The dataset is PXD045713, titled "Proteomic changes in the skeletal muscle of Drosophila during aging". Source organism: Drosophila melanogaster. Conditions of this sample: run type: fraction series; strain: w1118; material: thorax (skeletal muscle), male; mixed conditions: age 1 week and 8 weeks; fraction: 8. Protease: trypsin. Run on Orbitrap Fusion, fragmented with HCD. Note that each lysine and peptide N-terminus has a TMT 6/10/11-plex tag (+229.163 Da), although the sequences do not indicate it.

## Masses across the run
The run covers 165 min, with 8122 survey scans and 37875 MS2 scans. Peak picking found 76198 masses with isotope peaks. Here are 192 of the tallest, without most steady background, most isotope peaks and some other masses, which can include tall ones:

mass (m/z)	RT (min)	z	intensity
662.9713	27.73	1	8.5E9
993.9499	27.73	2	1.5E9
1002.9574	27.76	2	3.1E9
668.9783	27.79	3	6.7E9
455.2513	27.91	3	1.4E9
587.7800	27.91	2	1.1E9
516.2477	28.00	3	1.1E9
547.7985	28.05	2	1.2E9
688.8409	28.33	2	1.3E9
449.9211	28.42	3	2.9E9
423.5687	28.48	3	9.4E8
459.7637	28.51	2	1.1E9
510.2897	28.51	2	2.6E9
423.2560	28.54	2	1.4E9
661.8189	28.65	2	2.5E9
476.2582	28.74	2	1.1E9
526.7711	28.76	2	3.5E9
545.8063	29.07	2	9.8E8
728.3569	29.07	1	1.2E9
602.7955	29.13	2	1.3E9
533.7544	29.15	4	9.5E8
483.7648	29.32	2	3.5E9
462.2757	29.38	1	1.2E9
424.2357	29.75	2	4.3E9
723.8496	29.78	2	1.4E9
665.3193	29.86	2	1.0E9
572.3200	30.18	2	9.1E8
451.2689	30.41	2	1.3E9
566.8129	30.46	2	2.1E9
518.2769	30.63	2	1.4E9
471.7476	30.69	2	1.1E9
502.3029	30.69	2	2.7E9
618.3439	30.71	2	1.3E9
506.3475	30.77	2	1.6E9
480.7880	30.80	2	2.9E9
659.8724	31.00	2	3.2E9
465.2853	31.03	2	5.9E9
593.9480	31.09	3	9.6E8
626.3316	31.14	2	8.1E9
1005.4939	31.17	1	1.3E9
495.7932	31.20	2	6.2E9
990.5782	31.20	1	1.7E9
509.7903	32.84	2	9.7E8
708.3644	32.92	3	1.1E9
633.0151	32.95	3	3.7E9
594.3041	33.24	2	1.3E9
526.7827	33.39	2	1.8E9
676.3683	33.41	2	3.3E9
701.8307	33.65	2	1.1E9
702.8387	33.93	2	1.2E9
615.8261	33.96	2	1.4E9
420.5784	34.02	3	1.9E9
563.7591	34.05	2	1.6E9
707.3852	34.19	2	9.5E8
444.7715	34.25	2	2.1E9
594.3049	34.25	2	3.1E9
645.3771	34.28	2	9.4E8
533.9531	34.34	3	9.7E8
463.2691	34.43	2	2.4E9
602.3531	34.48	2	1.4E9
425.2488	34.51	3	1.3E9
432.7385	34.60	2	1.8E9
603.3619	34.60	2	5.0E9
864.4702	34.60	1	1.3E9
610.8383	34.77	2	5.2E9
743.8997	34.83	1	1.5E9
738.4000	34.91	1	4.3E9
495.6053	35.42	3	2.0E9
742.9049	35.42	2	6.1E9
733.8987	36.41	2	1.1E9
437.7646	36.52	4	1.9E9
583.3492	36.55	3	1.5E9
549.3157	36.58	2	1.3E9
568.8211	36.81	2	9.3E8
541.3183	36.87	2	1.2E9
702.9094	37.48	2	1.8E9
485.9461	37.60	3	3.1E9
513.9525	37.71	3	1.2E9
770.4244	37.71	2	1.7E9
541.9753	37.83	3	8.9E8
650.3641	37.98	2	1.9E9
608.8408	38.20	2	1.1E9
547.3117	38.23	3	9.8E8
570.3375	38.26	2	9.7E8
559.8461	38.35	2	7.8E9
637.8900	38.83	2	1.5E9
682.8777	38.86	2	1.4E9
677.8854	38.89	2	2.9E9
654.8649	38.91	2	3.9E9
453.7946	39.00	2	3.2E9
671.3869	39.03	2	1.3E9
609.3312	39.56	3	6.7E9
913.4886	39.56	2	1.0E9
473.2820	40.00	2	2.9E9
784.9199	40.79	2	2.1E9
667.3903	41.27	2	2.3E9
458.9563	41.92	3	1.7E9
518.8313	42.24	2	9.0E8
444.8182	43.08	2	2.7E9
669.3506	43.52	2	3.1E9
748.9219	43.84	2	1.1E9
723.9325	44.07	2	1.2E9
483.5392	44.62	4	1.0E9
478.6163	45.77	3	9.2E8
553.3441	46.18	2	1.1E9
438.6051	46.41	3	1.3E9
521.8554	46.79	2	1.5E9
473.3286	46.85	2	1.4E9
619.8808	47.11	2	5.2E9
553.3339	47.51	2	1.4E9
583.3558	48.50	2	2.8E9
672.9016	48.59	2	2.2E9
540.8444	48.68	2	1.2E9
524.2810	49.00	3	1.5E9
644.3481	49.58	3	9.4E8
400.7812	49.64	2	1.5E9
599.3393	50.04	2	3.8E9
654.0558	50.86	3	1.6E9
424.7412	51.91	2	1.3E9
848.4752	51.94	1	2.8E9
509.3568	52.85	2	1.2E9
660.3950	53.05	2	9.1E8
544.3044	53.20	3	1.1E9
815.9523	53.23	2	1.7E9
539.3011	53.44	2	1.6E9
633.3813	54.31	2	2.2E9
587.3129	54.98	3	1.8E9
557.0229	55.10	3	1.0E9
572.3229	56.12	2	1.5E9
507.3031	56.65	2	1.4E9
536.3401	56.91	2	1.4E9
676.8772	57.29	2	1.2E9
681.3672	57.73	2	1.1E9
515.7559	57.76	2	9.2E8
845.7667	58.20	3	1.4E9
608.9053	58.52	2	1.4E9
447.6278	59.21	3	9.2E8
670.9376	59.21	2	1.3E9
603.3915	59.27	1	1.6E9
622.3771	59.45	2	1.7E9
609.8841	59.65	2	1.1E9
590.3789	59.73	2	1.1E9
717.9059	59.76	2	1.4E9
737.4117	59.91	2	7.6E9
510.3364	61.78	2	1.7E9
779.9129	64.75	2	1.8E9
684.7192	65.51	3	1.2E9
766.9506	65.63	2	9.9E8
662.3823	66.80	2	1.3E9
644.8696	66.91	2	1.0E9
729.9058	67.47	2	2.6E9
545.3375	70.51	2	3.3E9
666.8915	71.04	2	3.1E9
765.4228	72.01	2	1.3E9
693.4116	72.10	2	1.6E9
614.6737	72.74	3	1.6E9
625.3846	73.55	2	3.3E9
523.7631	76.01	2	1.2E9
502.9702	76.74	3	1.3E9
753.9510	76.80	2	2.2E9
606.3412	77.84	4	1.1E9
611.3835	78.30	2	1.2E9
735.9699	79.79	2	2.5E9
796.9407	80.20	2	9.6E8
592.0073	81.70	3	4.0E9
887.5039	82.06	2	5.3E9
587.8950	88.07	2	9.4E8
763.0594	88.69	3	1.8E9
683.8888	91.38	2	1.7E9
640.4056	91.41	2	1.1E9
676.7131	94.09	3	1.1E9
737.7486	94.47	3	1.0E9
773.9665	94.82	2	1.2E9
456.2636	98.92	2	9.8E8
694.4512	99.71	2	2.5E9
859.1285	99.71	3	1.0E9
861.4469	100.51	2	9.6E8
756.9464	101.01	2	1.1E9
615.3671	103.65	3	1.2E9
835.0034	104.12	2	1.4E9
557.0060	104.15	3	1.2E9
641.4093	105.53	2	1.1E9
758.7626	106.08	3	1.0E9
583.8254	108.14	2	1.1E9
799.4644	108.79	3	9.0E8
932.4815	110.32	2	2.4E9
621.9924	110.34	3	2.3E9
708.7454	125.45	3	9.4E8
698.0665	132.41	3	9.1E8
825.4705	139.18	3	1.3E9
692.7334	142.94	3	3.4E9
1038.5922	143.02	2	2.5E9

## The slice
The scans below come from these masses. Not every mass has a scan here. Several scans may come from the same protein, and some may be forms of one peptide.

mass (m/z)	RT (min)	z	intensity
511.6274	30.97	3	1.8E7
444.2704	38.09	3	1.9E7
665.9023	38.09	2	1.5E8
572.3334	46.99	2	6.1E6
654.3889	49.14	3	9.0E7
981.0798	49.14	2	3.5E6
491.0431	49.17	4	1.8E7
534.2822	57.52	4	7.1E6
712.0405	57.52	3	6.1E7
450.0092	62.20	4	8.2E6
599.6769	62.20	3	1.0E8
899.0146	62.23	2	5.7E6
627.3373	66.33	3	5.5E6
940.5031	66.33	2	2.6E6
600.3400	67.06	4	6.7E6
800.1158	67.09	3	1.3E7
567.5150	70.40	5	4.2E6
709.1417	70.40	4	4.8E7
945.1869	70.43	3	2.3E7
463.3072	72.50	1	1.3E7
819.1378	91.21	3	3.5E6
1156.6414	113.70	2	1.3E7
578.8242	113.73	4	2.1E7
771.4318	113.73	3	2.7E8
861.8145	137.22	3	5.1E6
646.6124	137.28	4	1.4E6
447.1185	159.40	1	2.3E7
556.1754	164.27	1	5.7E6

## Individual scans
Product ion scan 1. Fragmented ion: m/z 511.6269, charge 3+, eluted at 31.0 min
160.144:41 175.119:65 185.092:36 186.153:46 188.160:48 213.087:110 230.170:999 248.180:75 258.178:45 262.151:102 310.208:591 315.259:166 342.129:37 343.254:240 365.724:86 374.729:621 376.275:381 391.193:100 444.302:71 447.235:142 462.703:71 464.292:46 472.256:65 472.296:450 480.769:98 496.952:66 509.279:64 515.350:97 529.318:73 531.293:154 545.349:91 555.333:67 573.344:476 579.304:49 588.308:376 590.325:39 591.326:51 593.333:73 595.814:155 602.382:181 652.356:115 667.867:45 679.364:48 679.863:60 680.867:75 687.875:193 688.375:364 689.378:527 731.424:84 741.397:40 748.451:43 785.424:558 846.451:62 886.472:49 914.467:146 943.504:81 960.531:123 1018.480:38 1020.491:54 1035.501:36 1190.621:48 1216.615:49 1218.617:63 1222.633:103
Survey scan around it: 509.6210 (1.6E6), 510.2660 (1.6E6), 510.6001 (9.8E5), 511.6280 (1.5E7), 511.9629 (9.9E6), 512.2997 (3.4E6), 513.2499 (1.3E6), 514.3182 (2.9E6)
Peak labels: 376.275 [y1 +K] | 310.208 [y3^2 +SR] | 748.451 [y4 +E] | 374.729 [y4^2] | 960.531 [y6 +PD] | 480.769 [y6^2] | 531.293 [y7^2 +T] | 1190.621 [y8 +E] | 595.814 [y8^2] | 343.254 [b1 +I] | 472.296 [b2 +E] | 573.344 [b3 +T] | 785.424 [b5 +PD] | 914.467 [b6 +E] | 579.304 [b8^2 +SR] | 515.350 [y2-NH3] | 258.178 [y2-NH3^2] | 602.382 [y3-NH3] | 731.424 [y4-NH3] | 365.724 [y4-H2O^2] | 846.451 [y5-NH3] | 943.504 [y6-NH3] | 472.256 [y6-NH3^2] | 555.333 [b3-H2O] | 315.259 [a1] | 444.302 [a2] | 545.349 [a3] | 886.472 [a6] | 185.092 [int. PD-CO] | 213.087 [int. PD] | 342.129 [int. PDE] | 230.170 [whole tag]
Top candidate: IETPDESRK
Conf.: 0.99

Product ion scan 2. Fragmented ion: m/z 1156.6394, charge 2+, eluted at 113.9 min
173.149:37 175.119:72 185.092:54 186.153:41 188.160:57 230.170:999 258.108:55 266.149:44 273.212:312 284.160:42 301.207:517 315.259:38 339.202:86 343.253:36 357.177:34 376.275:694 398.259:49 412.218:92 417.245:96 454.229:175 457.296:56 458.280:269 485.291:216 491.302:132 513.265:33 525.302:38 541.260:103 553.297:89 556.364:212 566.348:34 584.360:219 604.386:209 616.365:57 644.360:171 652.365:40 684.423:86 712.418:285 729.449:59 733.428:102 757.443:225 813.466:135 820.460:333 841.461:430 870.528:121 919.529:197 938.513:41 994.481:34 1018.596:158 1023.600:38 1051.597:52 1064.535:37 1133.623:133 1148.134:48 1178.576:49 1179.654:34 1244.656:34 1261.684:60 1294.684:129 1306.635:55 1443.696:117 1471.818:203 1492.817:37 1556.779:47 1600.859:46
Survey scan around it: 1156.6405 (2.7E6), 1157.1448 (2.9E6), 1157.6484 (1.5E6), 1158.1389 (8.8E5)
Peak labels: 376.275 [y1 +K] | 491.302 [y2 +D] | 604.386 [y3 +L] | 733.428 [y4 +E] | 820.460 [y5 +S] | 919.529 [y6 +V] | 1018.596 [y7 +V] | 1133.623 [y8 +D] | 1261.684 [y9 +Q] | 1471.818 [y11 +PL] | 1600.859 [y12 +E] | 301.207 [b1 +A] | 398.259 [b2 +P] | 485.291 [b3 +S] | 584.360 [b4 +V] | 712.418 [b5 +Q] | 841.461 [b6 +E] | 938.513 [b7 +P] | 1051.597 [b8 +L] | 1179.654 [b9 +Q] | 1294.684 [b10 +D] | 1492.817 [b12 +VV] | 1244.656 [y9-NH3] | 566.348 [b4-H2O] | 273.212 [a1] | 457.296 [a3] | 556.364 [a4] | 684.423 [a5] | 813.466 [a6] | 1023.600 [a8] | 1148.134 [p-NH3^2] | 185.092 [int. PS] | 258.108 [int. QE] | 266.149 [int. PSV-H2O] | 284.160 [int. PSV] | 339.202 [int. PLQ] | 357.177 [int. VQE] | 412.218 [int. PSVQ] | 454.229 [int. VQEP] | 541.260 [int. PSVQE] | 553.297 [int. PLQDV] | 652.365 [int. PLQDVV] | 230.170 [whole tag]
Top candidate: APSVQEPLQDVVSELDK
Conf.: 0.99

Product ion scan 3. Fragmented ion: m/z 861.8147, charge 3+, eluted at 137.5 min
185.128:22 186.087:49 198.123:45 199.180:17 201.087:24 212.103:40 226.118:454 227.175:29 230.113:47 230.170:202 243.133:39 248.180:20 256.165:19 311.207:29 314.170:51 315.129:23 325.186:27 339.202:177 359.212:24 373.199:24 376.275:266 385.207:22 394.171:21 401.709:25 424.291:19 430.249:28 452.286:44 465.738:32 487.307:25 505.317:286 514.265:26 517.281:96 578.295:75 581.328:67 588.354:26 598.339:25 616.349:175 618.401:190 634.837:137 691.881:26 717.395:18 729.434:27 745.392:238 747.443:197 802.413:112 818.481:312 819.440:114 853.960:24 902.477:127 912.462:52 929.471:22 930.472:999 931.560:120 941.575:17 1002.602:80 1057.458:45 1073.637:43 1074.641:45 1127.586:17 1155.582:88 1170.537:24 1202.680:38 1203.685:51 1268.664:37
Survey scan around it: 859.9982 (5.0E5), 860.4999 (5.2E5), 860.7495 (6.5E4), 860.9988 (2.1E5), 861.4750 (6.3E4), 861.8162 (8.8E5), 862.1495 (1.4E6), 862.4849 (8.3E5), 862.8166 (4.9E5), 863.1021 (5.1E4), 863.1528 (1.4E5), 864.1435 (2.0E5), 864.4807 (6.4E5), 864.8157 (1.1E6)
Peak labels: 376.275 [y1 +K] | 505.317 [y2 +E] | 618.401 [y3 +I] | 747.443 [y4 +E] | 818.481 [y5 +A] | 931.560 [y6 +I] | 1002.602 [y7 +A] | 1073.637 [y8 +A] | 1202.680 [y9 +E] | 359.212 [b1 +E] | 430.249 [b2 +A] | 517.281 [b3 +S] | 616.349 [b4 +V] | 745.392 [b5 +E] | 802.413 [b6 +G] | 930.472 [b7 +Q] | 1155.582 [b9 +PQ] | 1268.664 [b10 +L] | 487.307 [y2-H2O] | 729.434 [y4-H2O] | 598.339 [b4-H2O] | 912.462 [b7-H2O] | 588.354 [a4] | 717.395 [a5] | 902.477 [a7] | 1127.586 [a9] | 185.128 [int. AI] | 186.087 [int. GQ] | 198.123 [int. QP-CO] | 199.180 [int. LL-CO] | 201.087 [int. EA] | 226.118 [int. QP] | 227.175 [int. LL] | 243.133 [int. LE] | 256.165 [int. AAI] | 314.170 [int. LEA] | 315.129 [int. EGQ] | 339.202 [int. PQL] | 385.207 [int. LEAA] | 452.286 [int. PQLL] | 581.328 [int. PQLLE] | 230.170 [whole tag] | 1074.641 [y8+i] | 1203.685 [y9+i]
Top candidate: EASVEGQPQLLEAAIAEIEK
Conf.: 0.99

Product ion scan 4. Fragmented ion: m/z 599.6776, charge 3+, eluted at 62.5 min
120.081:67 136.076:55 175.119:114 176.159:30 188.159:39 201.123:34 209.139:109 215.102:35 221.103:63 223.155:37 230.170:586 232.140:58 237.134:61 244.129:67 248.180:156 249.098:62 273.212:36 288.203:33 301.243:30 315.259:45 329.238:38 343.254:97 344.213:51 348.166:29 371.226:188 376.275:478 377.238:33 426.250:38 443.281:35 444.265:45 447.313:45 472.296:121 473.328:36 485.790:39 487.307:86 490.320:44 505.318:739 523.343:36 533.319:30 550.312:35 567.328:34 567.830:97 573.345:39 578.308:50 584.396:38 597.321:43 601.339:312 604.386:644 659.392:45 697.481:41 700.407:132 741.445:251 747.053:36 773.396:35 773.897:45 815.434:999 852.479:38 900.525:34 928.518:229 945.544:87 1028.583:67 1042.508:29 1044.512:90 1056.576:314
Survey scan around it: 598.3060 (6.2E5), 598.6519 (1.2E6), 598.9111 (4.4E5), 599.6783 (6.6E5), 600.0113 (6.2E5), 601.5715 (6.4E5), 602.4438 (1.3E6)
Peak labels: 376.275 [y1 +K] | 505.318 [y2 +E] | 604.386 [y3 +V] | 741.445 [y4 +H] | 371.226 [y4^2] | 343.254 [b1 +L] | 472.296 [b2 +E] | 601.339 [b3 +E] | 700.407 [b4 +V] | 815.434 [b5 +D] | 928.518 [b6 +L] | 1056.576 [b7 +Q] | 597.321 [b8^2 +H] | 487.307 [y2-H2O] | 852.479 [y5-NH3] | 426.250 [y5-H2O^2] | 315.259 [a1] | 573.345 [a3] | 900.525 [a6] | 1028.583 [a7] | 209.139 [int. HV-CO] | 215.102 [int. VD] | 237.134 [int. HV] | 230.170 [whole tag]
Top candidate: LEEVDLQHVEK
Conf.: 0.99

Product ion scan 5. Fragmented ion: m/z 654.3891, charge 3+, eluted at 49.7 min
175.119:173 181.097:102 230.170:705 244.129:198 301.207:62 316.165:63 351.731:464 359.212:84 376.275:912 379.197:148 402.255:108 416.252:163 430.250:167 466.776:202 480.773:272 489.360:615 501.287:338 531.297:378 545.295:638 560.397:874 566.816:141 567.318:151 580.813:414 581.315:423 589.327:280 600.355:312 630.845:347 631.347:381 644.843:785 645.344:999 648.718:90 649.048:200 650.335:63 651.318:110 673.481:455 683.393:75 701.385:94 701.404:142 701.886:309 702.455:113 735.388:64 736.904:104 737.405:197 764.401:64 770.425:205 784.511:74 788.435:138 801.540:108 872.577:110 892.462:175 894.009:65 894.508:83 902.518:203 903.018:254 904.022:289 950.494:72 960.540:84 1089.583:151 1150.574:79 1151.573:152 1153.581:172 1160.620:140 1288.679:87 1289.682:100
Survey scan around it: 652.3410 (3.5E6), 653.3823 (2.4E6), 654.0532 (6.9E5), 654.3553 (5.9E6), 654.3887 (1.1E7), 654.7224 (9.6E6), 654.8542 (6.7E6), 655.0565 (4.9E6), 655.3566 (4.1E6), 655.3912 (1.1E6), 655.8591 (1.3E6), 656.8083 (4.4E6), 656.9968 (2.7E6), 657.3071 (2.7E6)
Peak labels: 376.275 [y1 +K] | 489.360 [y2 +I] | 560.397 [y3 +A] | 673.481 [y4 +L] | 801.540 [y5 +Q] | 872.577 [y6 +A] | 702.455 [b2 +KD] | 351.731 [b2^2] | 416.252 [b3^2 +E] | 960.540 [b4 +E] | 480.773 [b4^2] | 1089.583 [b5 +E] | 545.295 [b5^2] | 1160.620 [b6 +A] | 580.813 [b6^2] | 1288.679 [b7 +Q] | 644.843 [b7^2] | 701.385 [b8^2 +L] | 736.904 [b9^2 +A] | 784.511 [y5-NH3] | 648.718 [p-NH3^3] | 230.170 [whole tag] | 581.315 [b6^2+i] | 645.344 [b7^2+i] | 649.048 [p-NH3^3+i] | 1289.682 [b7+i]
Top candidate: KDEEEAQLAIK
Conf.: 0.99

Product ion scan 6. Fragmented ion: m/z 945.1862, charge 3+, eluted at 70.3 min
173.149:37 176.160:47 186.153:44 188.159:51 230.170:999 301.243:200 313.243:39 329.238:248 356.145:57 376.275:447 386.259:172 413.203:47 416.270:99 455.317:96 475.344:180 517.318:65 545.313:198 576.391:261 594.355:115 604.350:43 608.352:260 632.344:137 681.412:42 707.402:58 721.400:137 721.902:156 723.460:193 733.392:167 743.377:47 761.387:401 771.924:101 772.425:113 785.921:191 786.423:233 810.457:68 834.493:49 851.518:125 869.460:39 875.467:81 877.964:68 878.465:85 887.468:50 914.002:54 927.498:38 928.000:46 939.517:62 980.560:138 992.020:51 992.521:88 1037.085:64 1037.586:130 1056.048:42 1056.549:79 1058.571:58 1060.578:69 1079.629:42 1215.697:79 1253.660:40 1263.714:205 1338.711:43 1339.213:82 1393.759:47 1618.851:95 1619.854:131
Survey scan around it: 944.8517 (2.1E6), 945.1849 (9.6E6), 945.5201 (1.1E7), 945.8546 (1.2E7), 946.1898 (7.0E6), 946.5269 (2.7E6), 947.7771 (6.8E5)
Peak labels: 376.275 [y1 +K] | 475.344 [y2 +V] | 576.391 [y3 +T] | 723.460 [y4 +F] | 851.518 [y5 +Q] | 980.560 [y6 +E] | 1079.629 [y7 +V] | 1263.714 [y9 +PS] | 1618.851 [y12 +PEE] | 1037.085 [y14^2 +PK] | 329.238 [b1 +V] | 416.270 [b2 +S] | 545.313 [b3 +E] | 632.344 [b4 +S] | 761.387 [b5 +E] | 1215.697 [b7 +PK] | 608.352 [b7^2] | 721.400 [b9^2 +PE] | 785.921 [b10^2 +E] | 877.964 [b12^2 +PS] | 927.498 [b13^2 +V] | 992.020 [b14^2 +E] | 1056.048 [b15^2 +Q] | 834.493 [y5-NH3] | 743.377 [b5-H2O] | 301.243 [a1] | 517.318 [a3] | 604.350 [a4] | 733.392 [a5] | 939.517 [p-NH3^3] | 356.145 [int. PEE] | 413.203 [int. EPSV] | 455.317 [int. PK] | 681.412 [int. EPKP] | 810.457 [int. PKPEE] | 230.170 [whole tag] | 721.902 [b9^2+i] | 786.423 [b10^2+i] | 878.465 [b12^2+i] | 928.000 [b13^2+i] | 992.521 [b14^2+i] | 1037.586 [y14^2+i] | 1056.549 [b15^2+i] | 1619.854 [y12+i]
Top candidate: VSESEPKPEEPSVEQFTVK
Conf.: 0.99

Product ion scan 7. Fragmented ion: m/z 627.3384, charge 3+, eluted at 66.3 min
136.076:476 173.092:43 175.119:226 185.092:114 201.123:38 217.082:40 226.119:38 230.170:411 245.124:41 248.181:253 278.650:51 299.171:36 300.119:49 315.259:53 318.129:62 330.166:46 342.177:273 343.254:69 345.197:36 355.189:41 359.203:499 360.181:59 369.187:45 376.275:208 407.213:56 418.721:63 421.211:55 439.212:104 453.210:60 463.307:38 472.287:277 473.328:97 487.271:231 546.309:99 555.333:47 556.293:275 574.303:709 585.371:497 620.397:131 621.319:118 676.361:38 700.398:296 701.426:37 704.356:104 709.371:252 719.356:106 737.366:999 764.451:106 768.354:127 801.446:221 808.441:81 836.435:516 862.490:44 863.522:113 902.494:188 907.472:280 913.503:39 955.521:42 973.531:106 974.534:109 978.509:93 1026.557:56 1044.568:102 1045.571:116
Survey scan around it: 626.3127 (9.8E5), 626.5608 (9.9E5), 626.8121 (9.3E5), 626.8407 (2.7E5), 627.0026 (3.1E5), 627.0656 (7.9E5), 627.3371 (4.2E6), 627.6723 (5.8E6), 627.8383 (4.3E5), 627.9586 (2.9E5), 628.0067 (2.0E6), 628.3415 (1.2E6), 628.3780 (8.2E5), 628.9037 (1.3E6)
Peak labels: 175.119 [y1 +R] | 359.203 [y3 +PS] | 472.287 [y4 +I] | 585.371 [y5 +I] | 700.398 [y6 +D] | 801.446 [y7 +T] | 902.494 [y8 +T] | 973.531 [y9 +A] | 1044.568 [y10 +A] | 487.271 [b2 +EQ] | 574.303 [b3 +S] | 737.366 [b4 +Y] | 836.435 [b5 +V] | 907.472 [b6 +A] | 978.509 [b7 +A] | 245.124 [y2-NH3] | 342.177 [y3-NH3] | 955.521 [y9-H2O] | 1026.557 [y10-H2O] | 556.293 [b3-H2O] | 719.356 [b4-H2O] | 546.309 [a3] | 709.371 [a4] | 808.441 [a5] | 173.092 [int. AT] | 185.092 [int. PS] | 217.082 [int. TD] | 300.119 [int. TTD-H2O] | 318.129 [int. TTD] | 330.166 [int. TDI] | 421.211 [int. SYVA] | 136.076 [Imm-Y] | 230.170 [whole tag] | 974.534 [y9+i] | 1045.571 [y10+i]
Top candidate: EQSYVAATTDIIPSR
Conf.: 0.99

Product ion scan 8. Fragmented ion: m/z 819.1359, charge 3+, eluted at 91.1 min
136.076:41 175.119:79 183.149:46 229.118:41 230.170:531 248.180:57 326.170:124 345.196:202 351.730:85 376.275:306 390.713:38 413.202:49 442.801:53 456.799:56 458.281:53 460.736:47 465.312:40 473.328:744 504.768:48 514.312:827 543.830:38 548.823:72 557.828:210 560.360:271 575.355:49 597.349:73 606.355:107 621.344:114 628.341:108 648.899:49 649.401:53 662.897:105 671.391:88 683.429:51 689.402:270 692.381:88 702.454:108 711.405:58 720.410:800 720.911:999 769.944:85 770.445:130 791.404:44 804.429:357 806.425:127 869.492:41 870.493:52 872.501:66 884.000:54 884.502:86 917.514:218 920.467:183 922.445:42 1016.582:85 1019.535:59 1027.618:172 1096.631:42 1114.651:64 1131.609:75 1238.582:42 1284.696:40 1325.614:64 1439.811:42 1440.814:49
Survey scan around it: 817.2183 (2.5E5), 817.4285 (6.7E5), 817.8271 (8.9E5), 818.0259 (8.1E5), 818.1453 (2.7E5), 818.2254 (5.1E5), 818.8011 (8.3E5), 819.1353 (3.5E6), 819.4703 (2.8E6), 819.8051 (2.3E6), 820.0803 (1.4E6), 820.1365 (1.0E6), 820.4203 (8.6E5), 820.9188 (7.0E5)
Peak labels: 376.275 [y1 +K] | 473.328 [y2 +P] | 560.360 [y3 +S] | 689.402 [y4 +E] | 804.429 [y5 +D] | 917.514 [y6 +L] | 1016.582 [y7 +V] | 1131.609 [y8 +D] | 345.196 [b1 +D] | 702.454 [b2 +K] | 351.730 [b2^2] | 456.799 [b4^2 +PL] | 1027.618 [b5 +D] | 514.312 [b5^2] | 1114.651 [b6 +S] | 557.828 [b6^2] | 606.355 [b7^2 +P] | 662.897 [b8^2 +I] | 1439.811 [b9 +D] | 720.410 [b9^2] | 769.944 [b10^2 +V] | 884.000 [b12^2 +LD] | 671.391 [y4-H2O] | 1096.631 [b6-H2O] | 548.823 [b6-H2O^2] | 597.349 [b7-H2O^2] | 711.405 [b9-H2O^2] | 229.118 [int. LD] | 326.170 [int. PLD] | 413.202 [int. PLDS] | 683.429 [int. KPLD] | 230.170 [whole tag] | 720.911 [b9^2+i] | 770.445 [b10^2+i] | 884.502 [b12^2+i] | 1440.814 [b9+i]
Top candidate: DKPLDSPIDVLDESPK
Conf.: 0.99

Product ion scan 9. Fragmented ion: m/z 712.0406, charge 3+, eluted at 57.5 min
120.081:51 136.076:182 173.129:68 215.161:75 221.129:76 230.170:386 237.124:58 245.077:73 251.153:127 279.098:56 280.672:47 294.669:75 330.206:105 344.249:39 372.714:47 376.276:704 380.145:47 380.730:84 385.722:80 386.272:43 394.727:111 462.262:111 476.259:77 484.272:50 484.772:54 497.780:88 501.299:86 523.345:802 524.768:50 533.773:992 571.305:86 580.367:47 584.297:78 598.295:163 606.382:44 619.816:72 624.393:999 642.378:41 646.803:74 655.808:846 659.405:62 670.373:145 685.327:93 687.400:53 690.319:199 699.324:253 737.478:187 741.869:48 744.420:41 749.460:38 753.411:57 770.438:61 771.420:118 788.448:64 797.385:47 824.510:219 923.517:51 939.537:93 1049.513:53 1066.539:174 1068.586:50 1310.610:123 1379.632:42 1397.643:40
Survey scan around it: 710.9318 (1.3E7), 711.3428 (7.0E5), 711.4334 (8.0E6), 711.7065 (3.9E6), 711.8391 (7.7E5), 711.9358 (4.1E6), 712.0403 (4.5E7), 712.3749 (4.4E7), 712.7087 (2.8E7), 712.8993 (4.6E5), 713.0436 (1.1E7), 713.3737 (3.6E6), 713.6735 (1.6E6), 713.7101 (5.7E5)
Peak labels: 376.276 [y1 +K] | 523.345 [y2 +F] | 624.393 [y3 +T] | 737.478 [y4 +L] | 824.510 [y5 +S] | 939.537 [y6 +D] | 1068.586 [y7 +E] | 386.272 [b1 +R] | 501.299 [b2 +D] | 251.153 [b2^2] | 294.669 [b3^2 +S] | 687.400 [b4 +V] | 788.448 [b5 +T] | 394.727 [b5^2] | 476.259 [b6^2 +Y] | 1066.539 [b7 +D] | 533.773 [b7^2] | 598.295 [b8^2 +E] | 1310.610 [b9 +D] | 655.808 [b9^2] | 1397.643 [b10 +S] | 699.324 [b10^2] | 606.382 [y3-H2O] | 484.272 [b2-NH3] | 571.305 [b3-NH3] | 670.373 [b4-NH3] | 770.438 [b5-H2O] | 771.420 [b5-NH3] | 385.722 [b5-H2O^2] | 1049.513 [b7-NH3] | 524.768 [b7-H2O^2] | 646.803 [b9-H2O^2] | 1379.632 [b10-H2O] | 690.319 [b10-H2O^2] | 797.385 [b12-H2O^2] | 659.405 [a4] | 245.077 [int. DE] | 279.098 [int. YD] | 380.145 [int. TYD] | 120.081 [Imm-F] | 136.076 [Imm-Y] | 230.170 [whole tag]
Top candidate: RDSVTYDEDSLTFK
Conf.: 0.99

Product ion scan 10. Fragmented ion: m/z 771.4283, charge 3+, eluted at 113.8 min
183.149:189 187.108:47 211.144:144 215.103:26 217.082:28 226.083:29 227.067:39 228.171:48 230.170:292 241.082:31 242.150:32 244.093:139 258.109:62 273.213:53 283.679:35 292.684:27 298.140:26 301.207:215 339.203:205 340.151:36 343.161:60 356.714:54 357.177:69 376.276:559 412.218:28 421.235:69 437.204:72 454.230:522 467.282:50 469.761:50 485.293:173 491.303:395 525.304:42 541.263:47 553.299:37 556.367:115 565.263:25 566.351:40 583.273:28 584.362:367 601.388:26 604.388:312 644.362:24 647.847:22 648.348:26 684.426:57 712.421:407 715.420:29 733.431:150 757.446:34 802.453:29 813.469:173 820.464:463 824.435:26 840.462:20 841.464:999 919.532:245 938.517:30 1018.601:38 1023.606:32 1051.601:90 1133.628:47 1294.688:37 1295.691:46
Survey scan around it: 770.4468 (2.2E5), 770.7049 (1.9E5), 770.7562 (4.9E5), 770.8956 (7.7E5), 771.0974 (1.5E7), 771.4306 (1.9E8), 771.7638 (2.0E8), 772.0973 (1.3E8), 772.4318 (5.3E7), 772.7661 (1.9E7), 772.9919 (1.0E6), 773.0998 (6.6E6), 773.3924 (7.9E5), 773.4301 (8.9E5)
Same neutral mass as scan 2, at another charge and at about the same time. Recurring here: scan 2's y1, y2, y3, y4, y5, y6, y7 and y8.
Peak labels: 376.276 [y1 +K] | 491.303 [y2 +D] | 604.388 [y3 +L] | 733.431 [y4 +E] | 820.464 [y5 +S] | 919.532 [y6 +V] | 1018.601 [y7 +V] | 1133.628 [y8 +D] | 301.207 [b1 +A] | 485.293 [b3 +PS] | 584.362 [b4 +V] | 712.421 [b5 +Q] | 841.464 [b6 +E] | 938.517 [b7 +P] | 1051.601 [b8 +L] | 1294.688 [b10 +QD] | 715.420 [y4-H2O] | 802.453 [y5-H2O] | 467.282 [b3-H2O] | 566.351 [b4-H2O] | 824.435 [b6-NH3] | 273.213 [a1] | 556.367 [a4] | 684.426 [a5] | 813.469 [a6] | 1023.606 [a8] | 183.149 [int. PL-CO] | 187.108 [int. SV] | 211.144 [int. PL] | 215.103 [int. DV] | 217.082 [int. SE] | 242.150 [int. LQ] | 244.093 [int. QD] | 258.109 [int. QE] | 339.203 [int. PLQ] | 343.161 [int. QDV] | 357.177 [int. VQE] | 412.218 [int. PSVQ] | 454.230 [int. VQEP] | 541.263 [int. PSVQE] | 553.299 [int. PLQDV] | 230.170 [whole tag] | 1295.691 [b10+i]
Top candidate: APSVQEPLQDVVSELDK
Conf.: 0.99

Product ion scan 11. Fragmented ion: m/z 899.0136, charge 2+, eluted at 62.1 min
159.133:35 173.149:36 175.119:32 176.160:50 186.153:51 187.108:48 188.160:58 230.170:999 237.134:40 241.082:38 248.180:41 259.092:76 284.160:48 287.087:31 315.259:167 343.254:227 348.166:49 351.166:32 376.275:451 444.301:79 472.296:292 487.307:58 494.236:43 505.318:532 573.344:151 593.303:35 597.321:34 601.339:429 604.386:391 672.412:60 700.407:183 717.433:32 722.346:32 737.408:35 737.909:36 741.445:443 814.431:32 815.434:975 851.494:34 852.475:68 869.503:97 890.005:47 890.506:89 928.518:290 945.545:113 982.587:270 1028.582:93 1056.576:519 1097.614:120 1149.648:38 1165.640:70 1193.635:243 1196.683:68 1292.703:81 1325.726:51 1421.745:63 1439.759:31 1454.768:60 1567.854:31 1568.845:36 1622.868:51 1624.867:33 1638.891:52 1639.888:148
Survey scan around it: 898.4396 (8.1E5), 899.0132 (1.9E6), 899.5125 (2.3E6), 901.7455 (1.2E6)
The same neutral mass as scan 4, at another charge and at about the same time. The peaks in common include that scan's b5, b6, b7, b8^2, y1, y2, y3 and y4.
Peak labels: 376.275 [y1 +K] | 505.318 [y2 +E] | 604.386 [y3 +V] | 741.445 [y4 +H] | 869.503 [y5 +Q] | 982.587 [y6 +L] | 1097.614 [y7 +D] | 1196.683 [y8 +V] | 1325.726 [y9 +E] | 1454.768 [y10 +E] | 343.254 [b1 +L] | 472.296 [b2 +E] | 601.339 [b3 +E] | 700.407 [b4 +V] | 815.434 [b5 +D] | 928.518 [b6 +L] | 1056.576 [b7 +Q] | 1193.635 [b8 +H] | 597.321 [b8^2] | 1292.703 [b9 +V] | 1421.745 [b10 +E] | 487.307 [y2-H2O] | 851.494 [y5-H2O] | 852.475 [y5-NH3] | 315.259 [a1] | 444.301 [a2] | 573.344 [a3] | 672.412 [a4] | 1028.582 [a7] | 1165.640 [a8] | 890.005 [p-H2O^2] | 237.134 [int. HV] | 241.082 [int. EE-H2O] | 259.092 [int. EE] | 494.236 [int. DLQH] | 230.170 [whole tag] | 890.506 [p-H2O^2+i]
Top candidate: LEEVDLQHVEK
Conf.: 0.99

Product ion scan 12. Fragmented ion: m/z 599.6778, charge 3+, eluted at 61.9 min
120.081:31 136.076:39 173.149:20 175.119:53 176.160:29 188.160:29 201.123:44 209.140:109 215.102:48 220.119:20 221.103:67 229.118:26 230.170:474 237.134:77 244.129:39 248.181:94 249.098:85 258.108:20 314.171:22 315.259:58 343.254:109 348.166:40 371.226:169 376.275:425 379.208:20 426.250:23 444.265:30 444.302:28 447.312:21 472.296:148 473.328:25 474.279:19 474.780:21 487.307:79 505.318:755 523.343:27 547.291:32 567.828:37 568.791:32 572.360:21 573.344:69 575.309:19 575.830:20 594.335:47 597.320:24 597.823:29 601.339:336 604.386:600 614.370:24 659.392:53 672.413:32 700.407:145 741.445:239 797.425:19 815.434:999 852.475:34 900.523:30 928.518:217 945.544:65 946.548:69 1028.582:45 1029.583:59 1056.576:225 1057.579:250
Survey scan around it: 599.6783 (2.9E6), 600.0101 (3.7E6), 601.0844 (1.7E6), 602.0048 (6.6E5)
Same precursor as scan 4. The peaks in common include that scan's b6, b7, b8^2, y1, y2, y3, y4 and y4^2.
Peak labels: 376.275 [y1 +K] | 505.318 [y2 +E] | 604.386 [y3 +V] | 741.445 [y4 +H] | 371.226 [y4^2] | 343.254 [b1 +L] | 472.296 [b2 +E] | 601.339 [b3 +E] | 700.407 [b4 +V] | 815.434 [b5 +D] | 928.518 [b6 +L] | 1056.576 [b7 +Q] | 597.320 [b8^2 +H] | 487.307 [y2-H2O] | 852.475 [y5-NH3] | 426.250 [y5-H2O^2] | 797.425 [b5-H2O] | 315.259 [a1] | 444.302 [a2] | 573.344 [a3] | 672.413 [a4] | 900.523 [a6] | 1028.582 [a7] | 201.123 [int. EV-CO] | 209.140 [int. HV-CO] | 215.102 [int. VD] | 229.118 [int. EV] | 237.134 [int. HV] | 379.208 [int. LQH] | 230.170 [whole tag] | 597.823 [b8^2+i] | 1057.579 [b7+i]
Top candidate: LEEVDLQHVEK
Conf.: 0.99

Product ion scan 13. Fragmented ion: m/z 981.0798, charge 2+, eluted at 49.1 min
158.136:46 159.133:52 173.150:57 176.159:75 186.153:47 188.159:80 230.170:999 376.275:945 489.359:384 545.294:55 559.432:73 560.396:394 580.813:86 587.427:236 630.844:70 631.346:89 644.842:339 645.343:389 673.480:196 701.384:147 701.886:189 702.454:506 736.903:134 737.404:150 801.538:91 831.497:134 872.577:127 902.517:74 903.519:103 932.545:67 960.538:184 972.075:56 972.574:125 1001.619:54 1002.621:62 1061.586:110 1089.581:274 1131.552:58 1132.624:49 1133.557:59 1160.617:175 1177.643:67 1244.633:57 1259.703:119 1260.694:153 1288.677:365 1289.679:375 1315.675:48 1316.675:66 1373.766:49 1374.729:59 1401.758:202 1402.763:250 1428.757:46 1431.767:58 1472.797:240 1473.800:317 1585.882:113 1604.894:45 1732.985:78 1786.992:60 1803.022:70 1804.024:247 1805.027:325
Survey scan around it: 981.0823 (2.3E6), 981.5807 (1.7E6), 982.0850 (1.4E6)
The same neutral mass as scan 5, at another charge. The peaks in common include that scan's b8^2, b9^2, y1, y2, y3, y4, y5 and y6.
Peak labels: 376.275 [y1 +K] | 489.359 [y2 +I] | 560.396 [y3 +A] | 673.480 [y4 +L] | 801.538 [y5 +Q] | 872.577 [y6 +A] | 1001.619 [y7 +E] | 1259.703 [y9 +EE] | 1374.729 [y10 +D] | 587.427 [b1 +K] | 702.454 [b2 +D] | 831.497 [b3 +E] | 960.538 [b4 +E] | 1089.581 [b5 +E] | 545.294 [b5^2] | 1160.617 [b6 +A] | 580.813 [b6^2] | 1288.677 [b7 +Q] | 644.842 [b7^2] | 1401.758 [b8 +L] | 701.384 [b8^2] | 1472.797 [b9 +A] | 736.903 [b9^2] | 1585.882 [b10 +I] | 559.432 [a1] | 932.545 [a4] | 1061.586 [a5] | 1132.624 [a6] | 1373.766 [a8] | 972.075 [p-H2O^2] | 972.574 [p-NH3^2] | 230.170 [whole tag] | 645.343 [b7^2+i] | 701.886 [b8^2+i] | 737.404 [b9^2+i] | 1002.621 [y7+i] | 1289.679 [b7+i] | 1402.763 [b8+i] | 1473.800 [b9+i]
Top candidate: KDEEEAQLAIK
Conf.: 0.99

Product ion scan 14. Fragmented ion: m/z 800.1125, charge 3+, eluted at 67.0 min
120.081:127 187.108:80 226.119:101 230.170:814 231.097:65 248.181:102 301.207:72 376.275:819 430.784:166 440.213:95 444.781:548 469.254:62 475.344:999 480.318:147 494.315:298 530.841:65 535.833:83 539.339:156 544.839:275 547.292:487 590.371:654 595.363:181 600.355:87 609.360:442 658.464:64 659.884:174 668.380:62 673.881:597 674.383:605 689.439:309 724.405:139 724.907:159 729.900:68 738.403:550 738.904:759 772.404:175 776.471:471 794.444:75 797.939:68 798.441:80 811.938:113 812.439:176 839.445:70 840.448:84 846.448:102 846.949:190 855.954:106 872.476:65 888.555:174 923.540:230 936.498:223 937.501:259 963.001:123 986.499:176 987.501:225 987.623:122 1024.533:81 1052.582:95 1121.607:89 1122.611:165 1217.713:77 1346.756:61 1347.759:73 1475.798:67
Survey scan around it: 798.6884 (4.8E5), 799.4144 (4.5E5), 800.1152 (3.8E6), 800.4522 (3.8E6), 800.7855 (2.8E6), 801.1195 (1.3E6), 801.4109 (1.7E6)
Peak labels: 376.275 [y1 +K] | 475.344 [y2 +V] | 590.371 [y3 +D] | 689.439 [y4 +V] | 776.471 [y5 +S] | 923.540 [y6 +F] | 1052.582 [y7 +E] | 301.207 [b1 +A] | 658.464 [b2 +K] | 888.555 [b4 +TE] | 444.781 [b4^2] | 987.623 [b5 +V] | 494.315 [b5^2] | 544.839 [b6^2 +T] | 1217.713 [b7 +E] | 609.360 [b7^2] | 1346.756 [b8 +E] | 673.881 [b8^2] | 1475.798 [b9 +E] | 738.403 [b9^2] | 811.938 [b10^2 +F] | 535.833 [b6-H2O^2] | 600.355 [b7-H2O^2] | 846.448 [b11-H2O^2] | 794.444 [p-NH3^3] | 187.108 [int. SV] | 231.097 [int. TE] | 120.081 [Imm-F] | 230.170 [whole tag] | 674.383 [b8^2+i] | 738.904 [b9^2+i] | 812.439 [b10^2+i] | 846.949 [b11-H2O^2+i] | 1347.759 [b8+i]
Top candidate: AKTEVTEEEFSVDVK
Conf.: 0.99

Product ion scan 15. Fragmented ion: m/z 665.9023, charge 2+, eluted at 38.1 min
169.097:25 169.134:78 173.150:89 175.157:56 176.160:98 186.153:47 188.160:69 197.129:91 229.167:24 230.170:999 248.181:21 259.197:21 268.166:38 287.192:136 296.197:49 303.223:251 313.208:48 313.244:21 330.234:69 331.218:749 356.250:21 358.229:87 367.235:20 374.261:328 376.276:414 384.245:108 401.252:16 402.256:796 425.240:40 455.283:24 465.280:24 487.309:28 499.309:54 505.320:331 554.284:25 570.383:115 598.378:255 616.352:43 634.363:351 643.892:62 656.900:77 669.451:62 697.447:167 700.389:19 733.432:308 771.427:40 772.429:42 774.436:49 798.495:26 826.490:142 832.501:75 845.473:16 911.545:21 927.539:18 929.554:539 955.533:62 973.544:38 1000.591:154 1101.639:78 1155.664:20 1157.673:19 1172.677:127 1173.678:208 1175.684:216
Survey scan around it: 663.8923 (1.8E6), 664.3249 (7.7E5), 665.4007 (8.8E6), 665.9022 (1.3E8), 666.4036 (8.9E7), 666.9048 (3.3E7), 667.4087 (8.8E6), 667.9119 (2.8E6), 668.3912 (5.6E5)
Peak labels: 376.276 [y1 +K] | 505.320 [y2 +E] | 634.363 [y3 +E] | 733.432 [y4 +V] | 832.501 [y5 +V] | 929.554 [y6 +P] | 465.280 [y6^2] | 1000.591 [y7 +A] | 331.218 [b1 +T] | 402.256 [b2 +A] | 499.309 [b3 +P] | 598.378 [b4 +V] | 697.447 [b5 +V] | 826.490 [b6 +E] | 955.533 [b7 +E] | 487.309 [y2-H2O] | 616.352 [y3-H2O] | 911.545 [y6-H2O] | 384.245 [b2-H2O] | 303.223 [a1] | 374.261 [a2] | 570.383 [a4] | 669.451 [a5] | 798.495 [a6] | 927.539 [a7] | 656.900 [p-H2O^2] | 169.097 [int. AP] | 169.134 [int. PV-CO] | 197.129 [int. PV] | 268.166 [int. APV] | 296.197 [int. PVV] | 367.235 [int. APVV] | 425.240 [int. PVVE] | 554.284 [int. PVVEE] | 230.170 [whole tag]
Top candidate: TAPVVEEK
Conf.: 0.99

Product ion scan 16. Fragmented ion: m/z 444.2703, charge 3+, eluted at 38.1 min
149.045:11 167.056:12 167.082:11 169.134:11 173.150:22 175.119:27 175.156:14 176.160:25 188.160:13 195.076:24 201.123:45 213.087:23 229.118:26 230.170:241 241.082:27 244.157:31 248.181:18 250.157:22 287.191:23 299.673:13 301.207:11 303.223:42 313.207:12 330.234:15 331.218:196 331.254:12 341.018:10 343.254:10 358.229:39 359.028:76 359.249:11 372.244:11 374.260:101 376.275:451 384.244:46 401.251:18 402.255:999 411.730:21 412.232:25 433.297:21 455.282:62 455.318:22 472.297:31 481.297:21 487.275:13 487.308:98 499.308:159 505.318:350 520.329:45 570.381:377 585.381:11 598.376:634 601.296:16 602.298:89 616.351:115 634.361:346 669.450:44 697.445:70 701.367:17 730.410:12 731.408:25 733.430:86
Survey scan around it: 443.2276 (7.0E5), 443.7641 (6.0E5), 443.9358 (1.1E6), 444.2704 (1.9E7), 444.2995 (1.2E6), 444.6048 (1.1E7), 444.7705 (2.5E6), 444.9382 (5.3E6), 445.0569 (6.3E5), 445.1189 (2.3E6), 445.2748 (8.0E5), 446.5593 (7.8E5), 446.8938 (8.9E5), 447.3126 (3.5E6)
The same neutral mass as scan 15, in a different charge state and at about the same time. Shared peaks include that scan's b2, b3, b4, b5, y1, y2, y3 and y4.
Peak labels: 376.275 [y1 +K] | 505.318 [y2 +E] | 634.361 [y3 +E] | 733.430 [y4 +V] | 331.218 [b1 +T] | 402.255 [b2 +A] | 499.308 [b3 +P] | 598.376 [b4 +V] | 697.445 [b5 +V] | 359.249 [y1-NH3] | 487.308 [y2-H2O] | 244.157 [y2-H2O^2] | 616.351 [y3-H2O] | 384.244 [b2-H2O] | 481.297 [b3-H2O] | 303.223 [a1] | 374.260 [a2] | 570.381 [a4] | 669.450 [a5] | 201.123 [int. VE-CO] | 229.118 [int. VE] | 230.170 [whole tag]
Top candidate: TAPVVEEK
Conf.: 0.99

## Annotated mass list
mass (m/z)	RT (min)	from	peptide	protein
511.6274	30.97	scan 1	IETPDESRK	sls
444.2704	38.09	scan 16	TAPVVEEK	sls
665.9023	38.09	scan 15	TAPVVEEK	sls
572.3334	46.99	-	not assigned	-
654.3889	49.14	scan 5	KDEEEAQLAIK	sls
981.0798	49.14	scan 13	KDEEEAQLAIK	sls
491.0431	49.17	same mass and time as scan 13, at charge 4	KDEEEAQLAIK	sls
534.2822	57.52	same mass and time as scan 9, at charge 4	RDSVTYDEDSLTFK	sls
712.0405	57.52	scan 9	RDSVTYDEDSLTFK	sls
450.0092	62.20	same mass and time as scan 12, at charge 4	LEEVDLQHVEK	sls
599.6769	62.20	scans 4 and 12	LEEVDLQHVEK	sls
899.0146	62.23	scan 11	LEEVDLQHVEK	sls
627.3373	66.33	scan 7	EQSYVAATTDIIPSR	sls
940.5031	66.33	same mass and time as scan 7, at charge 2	EQSYVAATTDIIPSR	sls
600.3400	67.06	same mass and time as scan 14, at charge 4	AKTEVTEEEFSVDVK	sls
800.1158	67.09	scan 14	AKTEVTEEEFSVDVK	sls
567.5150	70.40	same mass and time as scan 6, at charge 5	VSESEPKPEEPSVEQFTVK	sls
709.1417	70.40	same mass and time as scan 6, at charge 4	VSESEPKPEEPSVEQFTVK	sls
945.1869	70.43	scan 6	VSESEPKPEEPSVEQFTVK	sls
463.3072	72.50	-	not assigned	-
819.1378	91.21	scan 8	DKPLDSPIDVLDESPK	sls
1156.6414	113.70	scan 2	APSVQEPLQDVVSELDK	sls
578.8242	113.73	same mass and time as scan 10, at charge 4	APSVQEPLQDVVSELDK	sls
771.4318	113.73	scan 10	APSVQEPLQDVVSELDK	sls
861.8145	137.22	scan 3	EASVEGQPQLLEAAIAEIEK	sls
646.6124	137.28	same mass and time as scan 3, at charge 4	EASVEGQPQLLEAAIAEIEK	sls
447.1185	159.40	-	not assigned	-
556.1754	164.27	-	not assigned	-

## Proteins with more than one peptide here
- Scans 1, 2, 3, 4, 5, 6, 7, 8, 9, 10, 11, 12, 13, 14, 15 and 16: 11 peptides of Titin (sls, Q9I7U4). These scans cover residues 6148-6158, 6390-6409, 8843-8857, 12046-12054, 14412-14427, 15531-15541, 15580-15598, 15678-15685, 16080-16094, 16367-16380 and 17472-17488 of its 18141 residues.